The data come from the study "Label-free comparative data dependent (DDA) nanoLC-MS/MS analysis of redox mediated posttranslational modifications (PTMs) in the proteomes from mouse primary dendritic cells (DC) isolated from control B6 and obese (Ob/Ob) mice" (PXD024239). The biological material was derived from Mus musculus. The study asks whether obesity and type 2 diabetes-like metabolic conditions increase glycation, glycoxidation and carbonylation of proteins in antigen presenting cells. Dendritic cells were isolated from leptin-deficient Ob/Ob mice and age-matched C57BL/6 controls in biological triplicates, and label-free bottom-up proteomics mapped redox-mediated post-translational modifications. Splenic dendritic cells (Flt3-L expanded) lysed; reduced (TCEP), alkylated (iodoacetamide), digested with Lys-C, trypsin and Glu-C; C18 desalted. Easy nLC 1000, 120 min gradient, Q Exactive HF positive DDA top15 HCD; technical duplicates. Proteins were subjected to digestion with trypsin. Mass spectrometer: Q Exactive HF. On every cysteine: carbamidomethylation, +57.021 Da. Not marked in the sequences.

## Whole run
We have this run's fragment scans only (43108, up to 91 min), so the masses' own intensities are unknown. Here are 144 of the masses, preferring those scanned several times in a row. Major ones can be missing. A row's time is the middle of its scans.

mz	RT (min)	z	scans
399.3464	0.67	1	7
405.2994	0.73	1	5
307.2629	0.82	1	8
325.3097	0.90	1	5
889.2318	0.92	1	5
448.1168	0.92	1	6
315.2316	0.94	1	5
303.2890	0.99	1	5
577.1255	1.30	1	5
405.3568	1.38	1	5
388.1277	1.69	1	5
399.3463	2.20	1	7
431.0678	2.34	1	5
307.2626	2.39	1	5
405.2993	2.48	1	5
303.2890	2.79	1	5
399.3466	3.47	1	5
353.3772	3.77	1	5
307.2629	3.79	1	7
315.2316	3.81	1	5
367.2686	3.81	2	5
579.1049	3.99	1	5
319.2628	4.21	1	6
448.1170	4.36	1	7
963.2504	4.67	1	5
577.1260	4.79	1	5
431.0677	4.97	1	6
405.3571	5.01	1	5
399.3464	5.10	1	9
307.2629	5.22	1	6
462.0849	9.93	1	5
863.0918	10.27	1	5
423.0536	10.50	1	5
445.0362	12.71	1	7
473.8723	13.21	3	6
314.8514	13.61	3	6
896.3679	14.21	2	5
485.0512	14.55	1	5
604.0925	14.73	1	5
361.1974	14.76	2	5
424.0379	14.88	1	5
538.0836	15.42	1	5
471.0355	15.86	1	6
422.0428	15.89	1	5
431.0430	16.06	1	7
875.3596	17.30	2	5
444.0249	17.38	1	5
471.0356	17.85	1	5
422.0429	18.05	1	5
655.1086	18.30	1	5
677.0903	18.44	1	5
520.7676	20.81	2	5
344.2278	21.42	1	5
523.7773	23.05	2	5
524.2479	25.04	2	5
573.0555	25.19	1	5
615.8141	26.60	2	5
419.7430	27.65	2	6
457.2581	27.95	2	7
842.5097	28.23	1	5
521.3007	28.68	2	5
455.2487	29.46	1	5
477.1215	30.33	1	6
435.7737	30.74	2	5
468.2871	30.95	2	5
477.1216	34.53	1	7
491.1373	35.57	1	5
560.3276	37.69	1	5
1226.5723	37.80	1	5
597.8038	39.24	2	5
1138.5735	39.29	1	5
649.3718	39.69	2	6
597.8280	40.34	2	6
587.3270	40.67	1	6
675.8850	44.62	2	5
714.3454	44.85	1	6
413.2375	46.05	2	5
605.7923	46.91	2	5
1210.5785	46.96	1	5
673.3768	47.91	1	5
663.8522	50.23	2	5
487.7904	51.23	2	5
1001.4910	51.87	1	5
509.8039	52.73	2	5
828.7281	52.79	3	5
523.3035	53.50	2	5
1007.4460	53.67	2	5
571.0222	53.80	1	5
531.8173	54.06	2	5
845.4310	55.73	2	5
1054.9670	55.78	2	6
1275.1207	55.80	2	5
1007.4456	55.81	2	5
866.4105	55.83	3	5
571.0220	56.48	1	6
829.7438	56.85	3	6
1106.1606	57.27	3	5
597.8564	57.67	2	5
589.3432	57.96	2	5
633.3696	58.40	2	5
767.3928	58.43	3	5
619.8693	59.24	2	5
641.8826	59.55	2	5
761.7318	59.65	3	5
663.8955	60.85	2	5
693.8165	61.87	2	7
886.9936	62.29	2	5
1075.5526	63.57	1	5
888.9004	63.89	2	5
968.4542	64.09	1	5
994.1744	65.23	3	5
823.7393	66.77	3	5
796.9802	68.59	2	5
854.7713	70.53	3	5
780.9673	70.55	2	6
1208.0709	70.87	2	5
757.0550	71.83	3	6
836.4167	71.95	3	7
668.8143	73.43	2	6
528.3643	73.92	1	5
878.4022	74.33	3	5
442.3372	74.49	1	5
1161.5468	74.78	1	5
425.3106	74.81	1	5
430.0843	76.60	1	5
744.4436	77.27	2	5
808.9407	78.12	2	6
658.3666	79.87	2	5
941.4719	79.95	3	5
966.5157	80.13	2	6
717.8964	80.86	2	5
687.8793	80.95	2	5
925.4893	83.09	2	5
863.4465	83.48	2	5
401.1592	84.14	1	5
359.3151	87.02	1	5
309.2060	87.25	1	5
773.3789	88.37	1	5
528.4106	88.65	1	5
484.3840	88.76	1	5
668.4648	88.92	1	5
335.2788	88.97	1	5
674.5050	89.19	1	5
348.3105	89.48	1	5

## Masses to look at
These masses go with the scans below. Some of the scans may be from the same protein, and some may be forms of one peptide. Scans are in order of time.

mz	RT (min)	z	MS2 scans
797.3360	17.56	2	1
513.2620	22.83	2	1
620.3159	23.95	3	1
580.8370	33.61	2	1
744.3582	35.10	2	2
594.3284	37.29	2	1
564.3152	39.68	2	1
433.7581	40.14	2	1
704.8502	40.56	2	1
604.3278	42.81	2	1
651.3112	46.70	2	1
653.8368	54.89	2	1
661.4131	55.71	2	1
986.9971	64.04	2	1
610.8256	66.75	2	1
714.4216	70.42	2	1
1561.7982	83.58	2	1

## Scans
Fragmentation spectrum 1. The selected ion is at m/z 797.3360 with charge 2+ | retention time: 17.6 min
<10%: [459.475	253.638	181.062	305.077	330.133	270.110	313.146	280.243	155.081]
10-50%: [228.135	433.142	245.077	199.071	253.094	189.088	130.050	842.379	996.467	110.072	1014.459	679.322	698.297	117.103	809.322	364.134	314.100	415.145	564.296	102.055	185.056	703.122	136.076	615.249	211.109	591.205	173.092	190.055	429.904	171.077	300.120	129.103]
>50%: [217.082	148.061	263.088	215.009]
Rank 1: VQAQHDYTATDTDE (prob. 99%)
Peaks accounted for: 148.061 = y1 +E; 263.088 = y2 +D; 364.134 = y3 +T; 228.135 = b2 +VQ; 564.296 = b5 +AQH; 679.322 = b6 +D; 842.379 = b7 +Y; 1014.459 = b9 +TA; 130.050 = y1-18; 245.077 = y2-18; 211.109 = b2-17; 996.467 = b9-18; 155.081 = int TA-18; 173.092 = int TA; 189.088 = int TD-28; 199.071 = int TD-18; 217.082 = int TD; 253.094 = int HD; 102.055 = imm(E); 110.072 = imm(H); 136.076 = imm(Y)

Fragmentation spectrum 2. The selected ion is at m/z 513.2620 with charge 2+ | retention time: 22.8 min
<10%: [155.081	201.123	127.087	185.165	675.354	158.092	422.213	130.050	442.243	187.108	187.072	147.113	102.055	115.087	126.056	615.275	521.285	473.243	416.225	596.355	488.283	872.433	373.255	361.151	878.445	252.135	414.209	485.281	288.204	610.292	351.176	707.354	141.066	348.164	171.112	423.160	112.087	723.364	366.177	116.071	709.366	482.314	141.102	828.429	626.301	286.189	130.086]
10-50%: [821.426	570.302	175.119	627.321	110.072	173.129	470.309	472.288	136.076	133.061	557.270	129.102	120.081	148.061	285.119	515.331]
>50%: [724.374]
Rank 1: FGPPGPGPGSR (prob. 99%)
Peaks accounted for: 175.119 = y1 +R; 416.225 = y4 +PGS; 473.243 = y5 +G; 570.302 = y6 +P; 627.321 = y7 +G; 724.374 = y8 +P; 821.426 = y9 +P; 878.445 = y10 +G; 610.292 = b7; 707.354 = b8 +P; 158.092 = y1-17; 127.087 = int GP-28; 155.081 = int GP; 252.135 = int GPP; 112.087 = imm(R-17); 120.081 = imm(F)

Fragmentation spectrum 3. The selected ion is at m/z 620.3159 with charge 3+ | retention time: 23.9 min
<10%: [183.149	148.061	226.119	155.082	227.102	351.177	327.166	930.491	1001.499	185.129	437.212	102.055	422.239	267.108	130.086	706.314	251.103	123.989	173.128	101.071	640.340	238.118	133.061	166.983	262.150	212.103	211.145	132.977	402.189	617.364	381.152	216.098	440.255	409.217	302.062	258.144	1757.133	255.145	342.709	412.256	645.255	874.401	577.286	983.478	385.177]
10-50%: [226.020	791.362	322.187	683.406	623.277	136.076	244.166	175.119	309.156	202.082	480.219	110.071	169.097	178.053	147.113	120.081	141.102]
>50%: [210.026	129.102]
Rank 1: VNHEPEPASGASPGATIPK (prob. 90%)
Peaks accounted for: 147.113 = y1 +K; 244.166 = y2 +P; 683.406 = y7; 351.177 = b3 +VNH; 480.219 = b4 +E; 706.314 = b6 +PE; 402.189 = b7^2 +P; 874.401 = b8 +A; 129.102 = y1-18; 130.086 = y1-17; 102.055 = imm(E); 110.071 = imm(H)

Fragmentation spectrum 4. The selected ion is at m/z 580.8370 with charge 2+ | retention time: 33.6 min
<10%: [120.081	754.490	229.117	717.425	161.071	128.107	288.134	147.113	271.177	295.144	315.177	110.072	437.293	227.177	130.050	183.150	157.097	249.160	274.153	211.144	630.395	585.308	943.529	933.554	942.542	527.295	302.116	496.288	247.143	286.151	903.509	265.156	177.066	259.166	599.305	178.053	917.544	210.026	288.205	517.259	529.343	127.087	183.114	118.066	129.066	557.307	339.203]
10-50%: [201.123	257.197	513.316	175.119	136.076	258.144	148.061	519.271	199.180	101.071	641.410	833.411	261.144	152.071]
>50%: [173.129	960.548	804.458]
Rank 1: TVGVSSTQLIR (prob. 99%)
Peaks accounted for: 175.119 = y1 +R; 288.205 = y2 +I; 529.343 = y4 +QL; 630.395 = y5 +T; 717.425 = y6 +S; 804.458 = y7 +S; 960.548 = y9 +GV; 201.123 = b2 +TV; 258.144 = b3 +G; 271.177 = y2-17; 942.542 = y9-18; 943.529 = y9-17; 183.114 = b2-18; 339.203 = b4-18; 173.129 = a2; 157.097 = int VG; 199.180 = int LI-28; 227.177 = int LI; 101.071 = imm(Q)

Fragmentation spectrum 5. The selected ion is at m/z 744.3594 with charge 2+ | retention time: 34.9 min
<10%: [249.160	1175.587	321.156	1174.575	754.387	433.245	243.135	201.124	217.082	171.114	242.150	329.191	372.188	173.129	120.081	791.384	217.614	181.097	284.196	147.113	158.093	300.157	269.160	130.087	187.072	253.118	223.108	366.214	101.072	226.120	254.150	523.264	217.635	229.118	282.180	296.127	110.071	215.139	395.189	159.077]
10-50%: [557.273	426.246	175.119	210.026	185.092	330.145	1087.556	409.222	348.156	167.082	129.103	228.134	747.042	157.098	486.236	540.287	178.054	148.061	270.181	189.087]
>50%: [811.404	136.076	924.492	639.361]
Rank 1: SEPSYIGDVNPPGR (prob. 99%)
Peaks accounted for: 175.119 = y1 +R; 329.191 = y3 +PG; 426.246 = y4 +P; 540.287 = y5 +N; 639.361 = y6 +V; 754.387 = y7 +D; 811.404 = y8 +G; 924.492 = y9 +I; 1087.556 = y10 +Y; 1174.575 = y11 +S; 217.082 = b2 +SE; 158.093 = y1-17; 409.222 = y4-17; 523.264 = y5-17; 296.127 = b3-18; 189.087 = a2; 157.098 = int PS-28; 167.082 = int PS-18; 171.114 = int IG; 185.092 = int PS; 330.145 = int PSY-18; 348.156 = int PSY; 136.076 = imm(Y); 1175.587 = y11 13C

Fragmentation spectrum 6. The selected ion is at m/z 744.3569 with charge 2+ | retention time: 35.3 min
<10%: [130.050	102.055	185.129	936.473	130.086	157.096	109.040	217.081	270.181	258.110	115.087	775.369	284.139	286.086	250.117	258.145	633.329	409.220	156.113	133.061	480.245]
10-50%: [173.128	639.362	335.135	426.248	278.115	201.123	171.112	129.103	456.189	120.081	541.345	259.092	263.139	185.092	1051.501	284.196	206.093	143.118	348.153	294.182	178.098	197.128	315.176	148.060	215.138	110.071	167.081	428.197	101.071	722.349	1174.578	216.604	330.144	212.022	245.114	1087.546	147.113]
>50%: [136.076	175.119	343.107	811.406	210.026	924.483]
The same precursor as scan 5 and at about the same time. Recurring here: that scan's b2, y1, y4, y6, y8, y9, y10 and y11.
Rank 1: SEPSYIGDVNPPGR (prob. 99%)
Peaks accounted for: 175.119 = y1 +R; 426.248 = y4 +PPG; 639.362 = y6 +VN; 811.406 = y8 +GD; 924.483 = y9 +I; 1087.546 = y10 +Y; 1174.578 = y11 +S; 217.081 = b2 +SE; 409.220 = y4-17; 330.144 = int PSY-18; 348.153 = int PSY; 102.055 = imm(E); 136.076 = imm(Y)

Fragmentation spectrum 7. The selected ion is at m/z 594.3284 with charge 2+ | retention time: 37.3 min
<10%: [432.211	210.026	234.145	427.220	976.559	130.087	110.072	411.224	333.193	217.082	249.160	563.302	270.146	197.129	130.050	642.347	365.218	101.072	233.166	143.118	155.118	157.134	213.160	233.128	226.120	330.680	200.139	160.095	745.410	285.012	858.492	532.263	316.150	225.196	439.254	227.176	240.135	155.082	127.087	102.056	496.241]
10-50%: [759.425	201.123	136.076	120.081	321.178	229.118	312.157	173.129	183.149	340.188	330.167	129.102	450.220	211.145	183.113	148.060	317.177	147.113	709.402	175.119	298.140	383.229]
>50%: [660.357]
Rank 1: LDTVVPLESSK (prob. 99%)
Peaks accounted for: 147.113 = y1 +K; 234.145 = y2 +S; 321.178 = y3 +S; 450.220 = y4 +E; 563.302 = y5 +L; 660.357 = y6 +P; 330.680 = y6^2; 759.425 = y7 +V; 858.492 = y8 +V; 229.118 = b2 +LD; 330.167 = b3 +T; 129.102 = y1-18; 130.087 = y1-17; 432.211 = y4-18; 642.347 = y6-18; 312.157 = b3-18; 411.224 = b4-18; 201.123 = a2; 183.149 = int PL-28; 197.129 = int VP; 211.145 = int PL; 217.082 = int DT; 298.140 = int DTV-18; 316.150 = int DTV; 340.188 = int PLE; 427.220 = int PLES; 439.254 = int VPLE; 102.056 = imm(E)

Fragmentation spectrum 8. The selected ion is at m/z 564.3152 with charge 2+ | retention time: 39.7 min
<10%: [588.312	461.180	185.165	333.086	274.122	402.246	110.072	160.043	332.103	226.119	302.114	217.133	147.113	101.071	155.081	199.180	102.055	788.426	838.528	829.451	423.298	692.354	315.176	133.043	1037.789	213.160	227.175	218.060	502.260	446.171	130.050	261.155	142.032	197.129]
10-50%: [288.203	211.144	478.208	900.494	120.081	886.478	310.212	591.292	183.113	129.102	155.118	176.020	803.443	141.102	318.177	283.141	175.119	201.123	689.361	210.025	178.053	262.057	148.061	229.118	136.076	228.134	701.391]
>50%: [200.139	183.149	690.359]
Rank 1: NIPIVLCGNK (prob. 99%)
Peaks accounted for: 147.113 = y1 +K; 261.155 = y2 +N; 318.177 = y3 +G; 478.208 = y4 +C; 591.292 = y5 +L; 690.359 = y6 +V; 803.443 = y7 +I; 900.494 = y8 +P; 228.134 = b2 +NI; 129.102 = y1-18; 461.180 = y4-17; 200.139 = a2; 310.212 = int PIV; 332.103 = int CGN; 423.298 = int IPIV; 133.043 = imm(C(cam))

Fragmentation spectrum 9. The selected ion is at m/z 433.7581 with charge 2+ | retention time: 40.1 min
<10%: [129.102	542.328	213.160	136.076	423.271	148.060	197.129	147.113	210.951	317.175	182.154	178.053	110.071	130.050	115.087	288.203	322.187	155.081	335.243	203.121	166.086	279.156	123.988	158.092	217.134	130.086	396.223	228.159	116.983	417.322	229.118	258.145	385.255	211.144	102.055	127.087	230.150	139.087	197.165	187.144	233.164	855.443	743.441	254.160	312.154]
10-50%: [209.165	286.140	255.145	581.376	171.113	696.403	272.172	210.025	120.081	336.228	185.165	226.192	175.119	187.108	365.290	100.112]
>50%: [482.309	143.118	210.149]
Rank 1: GIDVPIPR (prob. 99%)
Peaks accounted for: 175.119 = y1 +R; 272.172 = y2 +P; 385.255 = y3 +I; 482.309 = y4 +P; 581.376 = y5 +V; 696.403 = y6 +D; 171.113 = b2 +GI; 286.140 = b3 +D; 158.092 = y1-17; 254.160 = y2-18; 255.145 = y2-17; 143.118 = a2; 258.145 = a3; 197.129 = int VP; 211.144 = int PI; 229.118 = int ID; 312.154 = int DVP

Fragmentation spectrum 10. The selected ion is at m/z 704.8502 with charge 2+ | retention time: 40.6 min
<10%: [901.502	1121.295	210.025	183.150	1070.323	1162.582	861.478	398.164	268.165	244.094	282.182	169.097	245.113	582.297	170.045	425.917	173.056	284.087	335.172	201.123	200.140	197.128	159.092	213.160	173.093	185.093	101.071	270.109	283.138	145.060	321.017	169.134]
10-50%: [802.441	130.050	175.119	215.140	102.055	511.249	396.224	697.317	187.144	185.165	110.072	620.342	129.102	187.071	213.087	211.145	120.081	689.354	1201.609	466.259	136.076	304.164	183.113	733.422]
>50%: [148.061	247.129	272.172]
Rank 1: LPAPSPGLQDGEVE (prob. 99%)
Peaks accounted for: 148.061 = y1 +E; 247.129 = y2 +V; 211.145 = b2 +LP; 282.182 = b3 +A; 620.342 = b7; 733.422 = b8 +L; 861.478 = b9 +Q; 1162.582 = b12 +DGE; 130.050 = y1-18; 183.150 = a2; 268.165 = int PGL; 396.224 = int PGLQ; 511.249 = int PGLQD; 101.071 = imm(Q); 102.055 = imm(E)

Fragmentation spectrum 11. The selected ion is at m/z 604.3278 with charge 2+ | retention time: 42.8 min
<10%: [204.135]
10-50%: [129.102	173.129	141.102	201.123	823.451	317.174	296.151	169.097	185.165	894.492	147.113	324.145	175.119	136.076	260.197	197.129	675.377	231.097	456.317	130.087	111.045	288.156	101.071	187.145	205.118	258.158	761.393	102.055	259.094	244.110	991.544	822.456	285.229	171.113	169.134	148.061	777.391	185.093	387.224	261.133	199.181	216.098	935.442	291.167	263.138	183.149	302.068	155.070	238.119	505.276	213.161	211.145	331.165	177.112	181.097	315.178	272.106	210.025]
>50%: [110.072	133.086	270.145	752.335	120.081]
Rank 1: HWGLEEPVLK (prob. 55%)
Peaks accounted for: 147.113 = y1 +K; 260.197 = y2 +L; 456.317 = y4 +PV; 324.145 = b2 +HW; 752.335 = b6; 129.102 = y1-18; 130.087 = y1-17; 296.151 = a2; 102.055 = imm(E); 110.072 = imm(H)

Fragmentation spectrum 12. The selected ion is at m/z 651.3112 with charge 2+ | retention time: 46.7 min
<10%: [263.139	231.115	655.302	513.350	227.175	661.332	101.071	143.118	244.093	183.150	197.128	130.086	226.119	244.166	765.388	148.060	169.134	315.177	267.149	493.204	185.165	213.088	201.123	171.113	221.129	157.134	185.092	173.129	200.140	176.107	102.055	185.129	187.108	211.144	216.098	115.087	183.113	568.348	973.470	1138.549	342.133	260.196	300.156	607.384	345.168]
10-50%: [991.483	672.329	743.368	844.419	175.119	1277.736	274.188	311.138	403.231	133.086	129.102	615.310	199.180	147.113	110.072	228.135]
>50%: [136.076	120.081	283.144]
Rank 1: YFFTAGPDEVR (prob. 99%)
Peaks accounted for: 175.119 = y1 +R; 274.188 = y2 +V; 403.231 = y3 +E; 615.310 = y5 +PD; 672.329 = y6 +G; 743.368 = y7 +A; 844.419 = y8 +T; 991.483 = y9 +F; 1138.549 = y10 +F; 311.138 = b2 +YF; 655.302 = y6-17; 973.470 = y9-18; 283.144 = a2; 185.092 = int PD-28; 213.088 = int PD; 226.119 = int AGP; 102.055 = imm(E); 120.081 = imm(F); 136.076 = imm(Y)

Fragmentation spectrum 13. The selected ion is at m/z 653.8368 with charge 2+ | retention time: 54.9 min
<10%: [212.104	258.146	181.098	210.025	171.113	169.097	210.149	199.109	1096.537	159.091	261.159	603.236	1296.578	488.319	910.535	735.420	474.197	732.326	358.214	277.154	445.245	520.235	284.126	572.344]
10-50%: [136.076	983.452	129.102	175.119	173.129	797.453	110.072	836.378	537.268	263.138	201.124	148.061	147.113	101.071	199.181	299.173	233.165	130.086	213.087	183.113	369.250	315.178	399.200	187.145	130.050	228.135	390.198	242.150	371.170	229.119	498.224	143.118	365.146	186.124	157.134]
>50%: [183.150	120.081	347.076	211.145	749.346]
Rank 1: IPLFSPDFNEK (prob. 99%)
Peaks accounted for: 147.113 = y1 +K; 390.198 = y3 +NE; 537.268 = y4 +F; 749.346 = y6 +PD; 836.378 = y7 +S; 983.452 = y8 +F; 1096.537 = y9 +L; 211.145 = b2 +IP; 129.102 = y1-18; 130.086 = y1-17; 258.146 = y2-18; 520.235 = y4-17; 732.326 = y6-17; 183.150 = a2; 358.214 = int PLF; 445.245 = int PLFS; 474.197 = int PDFN; 120.081 = imm(F)

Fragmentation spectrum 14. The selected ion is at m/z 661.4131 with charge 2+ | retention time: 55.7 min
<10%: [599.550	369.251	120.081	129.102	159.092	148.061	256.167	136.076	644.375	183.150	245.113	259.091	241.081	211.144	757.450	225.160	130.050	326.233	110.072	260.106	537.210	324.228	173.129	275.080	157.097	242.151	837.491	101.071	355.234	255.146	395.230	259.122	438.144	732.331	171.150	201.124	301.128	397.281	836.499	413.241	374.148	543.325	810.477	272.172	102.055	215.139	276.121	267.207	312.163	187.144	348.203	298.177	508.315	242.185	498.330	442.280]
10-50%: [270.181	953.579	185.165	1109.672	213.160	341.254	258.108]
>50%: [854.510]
Rank 1: VLGVVPITTLGPR (prob. 99%)
Peaks accounted for: 272.172 = y2 +PR; 442.280 = y4 +LG; 543.325 = y5 +T; 644.375 = y6 +T; 757.450 = y7 +I; 854.510 = y8 +P; 953.579 = y9 +V; 1109.672 = y11 +GV; 213.160 = b2 +VL; 270.181 = b3 +G; 369.251 = b4 +V; 255.146 = y2-17; 836.499 = y8-18; 837.491 = y8-17; 185.165 = a2; 242.185 = a3; 341.254 = a4; 129.102 = int GV-28; 157.097 = int GV; 183.150 = int PI-28; 187.144 = int IT-28; 211.144 = int PI; 215.139 = int IT; 256.167 = int GVV; 413.241 = int PITT

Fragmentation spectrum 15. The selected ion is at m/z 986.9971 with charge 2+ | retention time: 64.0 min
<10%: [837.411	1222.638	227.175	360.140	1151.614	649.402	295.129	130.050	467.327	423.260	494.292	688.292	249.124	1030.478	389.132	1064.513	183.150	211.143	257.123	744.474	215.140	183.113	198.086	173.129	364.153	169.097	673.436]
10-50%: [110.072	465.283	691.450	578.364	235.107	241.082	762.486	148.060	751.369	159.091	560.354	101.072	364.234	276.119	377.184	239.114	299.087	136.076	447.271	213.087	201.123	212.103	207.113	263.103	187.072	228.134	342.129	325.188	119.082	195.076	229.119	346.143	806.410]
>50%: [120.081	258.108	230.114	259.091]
Rank 1: ILHTLLASGEDALDFTQE (prob. 90%)
Peaks accounted for: 148.060 = y1 +E; 276.119 = y2 +Q; 227.175 = b2 +IL; 364.234 = b3 +H; 465.283 = b4 +T; 578.364 = b5 +L; 691.450 = b6 +L; 762.486 = b7 +A; 130.050 = y1-18; 258.108 = y2-18; 259.091 = y2-17; 360.140 = y3-17; 447.271 = b4-18; 560.354 = b5-18; 673.436 = b6-18; 744.474 = b7-18; 187.072 = int GE; 201.123 = int LD-28; 212.103 = int TQ-18; 215.140 = int TL; 229.119 = int LD; 230.114 = int TQ; 235.107 = int DF-28; 239.114 = int HT; 249.124 = int FT; 263.103 = int DF; 364.153 = int DFT; 377.184 = int FTQ; 389.132 = int SGED; 101.072 = imm(Q); 110.072 = imm(H); 120.081 = imm(F)

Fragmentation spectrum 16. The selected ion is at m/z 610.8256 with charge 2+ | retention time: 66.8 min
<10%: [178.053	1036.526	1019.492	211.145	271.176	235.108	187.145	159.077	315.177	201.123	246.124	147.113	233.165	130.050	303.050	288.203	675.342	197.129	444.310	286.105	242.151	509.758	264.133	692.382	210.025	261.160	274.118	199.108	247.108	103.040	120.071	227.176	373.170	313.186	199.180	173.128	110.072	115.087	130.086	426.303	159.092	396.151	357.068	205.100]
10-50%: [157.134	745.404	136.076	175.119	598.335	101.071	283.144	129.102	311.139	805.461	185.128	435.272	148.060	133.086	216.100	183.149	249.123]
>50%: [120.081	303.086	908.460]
Rank 1: ALQYFYFLR (prob. 99%)
Peaks accounted for: 175.119 = y1 +R; 288.203 = y2 +L; 435.272 = y3 +F; 598.335 = y4 +Y; 745.404 = y5 +F; 908.460 = y6 +Y; 1036.526 = y7 +Q; 185.128 = b2 +AL; 313.186 = b3 +Q; 271.176 = y2-17; 1019.492 = y7-17; 157.134 = a2; 233.165 = int FL-28; 242.151 = int LQ; 261.160 = int FL; 283.144 = int YF-28; 311.139 = int YF; 101.071 = imm(Q); 120.081 = imm(F); 136.076 = imm(Y)

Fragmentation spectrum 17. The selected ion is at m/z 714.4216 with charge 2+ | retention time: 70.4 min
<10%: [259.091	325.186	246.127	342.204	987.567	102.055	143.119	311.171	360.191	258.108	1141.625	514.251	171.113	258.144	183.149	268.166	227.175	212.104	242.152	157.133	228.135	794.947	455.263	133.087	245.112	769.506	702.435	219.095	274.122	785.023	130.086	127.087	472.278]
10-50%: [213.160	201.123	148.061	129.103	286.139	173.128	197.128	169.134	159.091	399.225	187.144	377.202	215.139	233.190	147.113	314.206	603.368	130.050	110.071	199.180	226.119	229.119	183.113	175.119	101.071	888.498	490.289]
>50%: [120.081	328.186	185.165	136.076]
Rank 1: VLDLVDAVILTEK (prob. 99%)
Peaks accounted for: 147.113 = y1 +K; 377.202 = y3 +TE; 490.289 = y4 +L; 603.368 = y5 +I; 702.435 = y6 +V; 888.498 = y8 +DA; 987.567 = y9 +V; 213.160 = b2 +VL; 328.186 = b3 +D; 129.103 = y1-18; 130.086 = y1-17; 258.144 = y2-18; 472.278 = y4-18; 185.165 = a2; 286.139 = int VDA; 342.204 = int LDL; 399.225 = int LVDA; 102.055 = imm(E)

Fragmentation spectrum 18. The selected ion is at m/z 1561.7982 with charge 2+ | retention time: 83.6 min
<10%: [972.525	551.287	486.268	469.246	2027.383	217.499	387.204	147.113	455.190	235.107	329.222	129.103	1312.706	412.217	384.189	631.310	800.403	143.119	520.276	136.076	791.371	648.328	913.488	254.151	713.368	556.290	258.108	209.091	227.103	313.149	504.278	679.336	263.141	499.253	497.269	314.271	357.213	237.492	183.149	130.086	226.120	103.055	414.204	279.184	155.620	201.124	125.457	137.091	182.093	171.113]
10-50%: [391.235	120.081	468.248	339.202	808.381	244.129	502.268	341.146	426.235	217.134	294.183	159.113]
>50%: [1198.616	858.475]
Rank 1: SVGVFSSASLAVEYVDSLLPENPLQEPFK (prob. 90%)
Peaks accounted for: 147.113 = y1 +K; 294.183 = y2 +F; 391.235 = y3 +P; 520.276 = y4 +E; 648.328 = y5 +Q; 858.475 = y7 +PL; 972.525 = y8 +N; 1198.616 = y10 +PE; 244.129 = b3 +SVG; 129.103 = y1-18; 130.086 = y1-17; 502.268 = y4-18; 631.310 = y5-17; 226.120 = b3-18; 159.113 = a2; 143.119 = int AV-28; 171.113 = int AV; 201.124 = int SL; 209.091 = int PE-18; 227.103 = int PE; 235.107 = int FS; 258.108 = int QE; 263.141 = int YV; 339.202 = int PLQ; 341.146 = int PEN; 468.248 = int PLQE; 551.287 = int PENPL; 120.081 = imm(F); 136.076 = imm(Y)

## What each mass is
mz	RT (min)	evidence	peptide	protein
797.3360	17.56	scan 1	VQAQHDYTATDTDE	Bin1
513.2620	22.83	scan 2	FGPPGPGPGSR	Rnpep
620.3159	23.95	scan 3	VNHEPEPASGASPGATIPK	Bin1
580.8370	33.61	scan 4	TVGVSSTQLIR	H2-Ab1 (or a close relative)
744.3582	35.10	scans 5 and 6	SEPSYIGDVNPPGR	Nup93
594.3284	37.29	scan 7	LDTVVPLESSK	Pccb
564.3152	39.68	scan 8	NIPIVLCGNK	Ran (or a close relative)
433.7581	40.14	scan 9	GIDVPIPR	Fubp1
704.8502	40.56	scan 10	LPAPSPGLQDGEVE	Nup93
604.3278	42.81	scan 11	HWGLEEPVLK (uncertain)	H2-Aa (or a close relative), if the peptide is right
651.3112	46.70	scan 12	YFFTAGPDEVR	Ola1
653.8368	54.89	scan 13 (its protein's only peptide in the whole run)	IPLFSPDFNEK	Elac2 (rests on one peptide)
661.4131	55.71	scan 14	VLGVVPITTLGPR	Mvp
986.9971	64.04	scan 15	ILHTLLASGEDALDFTQE	Nup93
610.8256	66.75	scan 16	ALQYFYFLR	Nup93
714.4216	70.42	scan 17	VLDLVDAVILTEK	Mvp
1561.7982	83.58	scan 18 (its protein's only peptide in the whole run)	SVGVFSSASLAVEYVDSLLPENPLQEPFK	Msmo1 (rests on one peptide)

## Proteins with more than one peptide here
- Scans 1 and 3: 2 peptides of Myc box-dependent-interacting protein 1 (Bin1, O08539). These scans cover residues 313-331 and 520-533 of its 588 residues.
- Scans 5, 6, 10, 15 and 16: 4 peptides of Nuclear pore complex protein Nup93 (Nup93, Q8BJ71). These scans cover residues 144-175, 301-314 and 547-555 of its 819 residues.
- Scans 14 and 17: 2 peptides of Major vault protein (Mvp, Q9EQK5). These scans cover residues 212-224 and 267-279 of its 861 residues.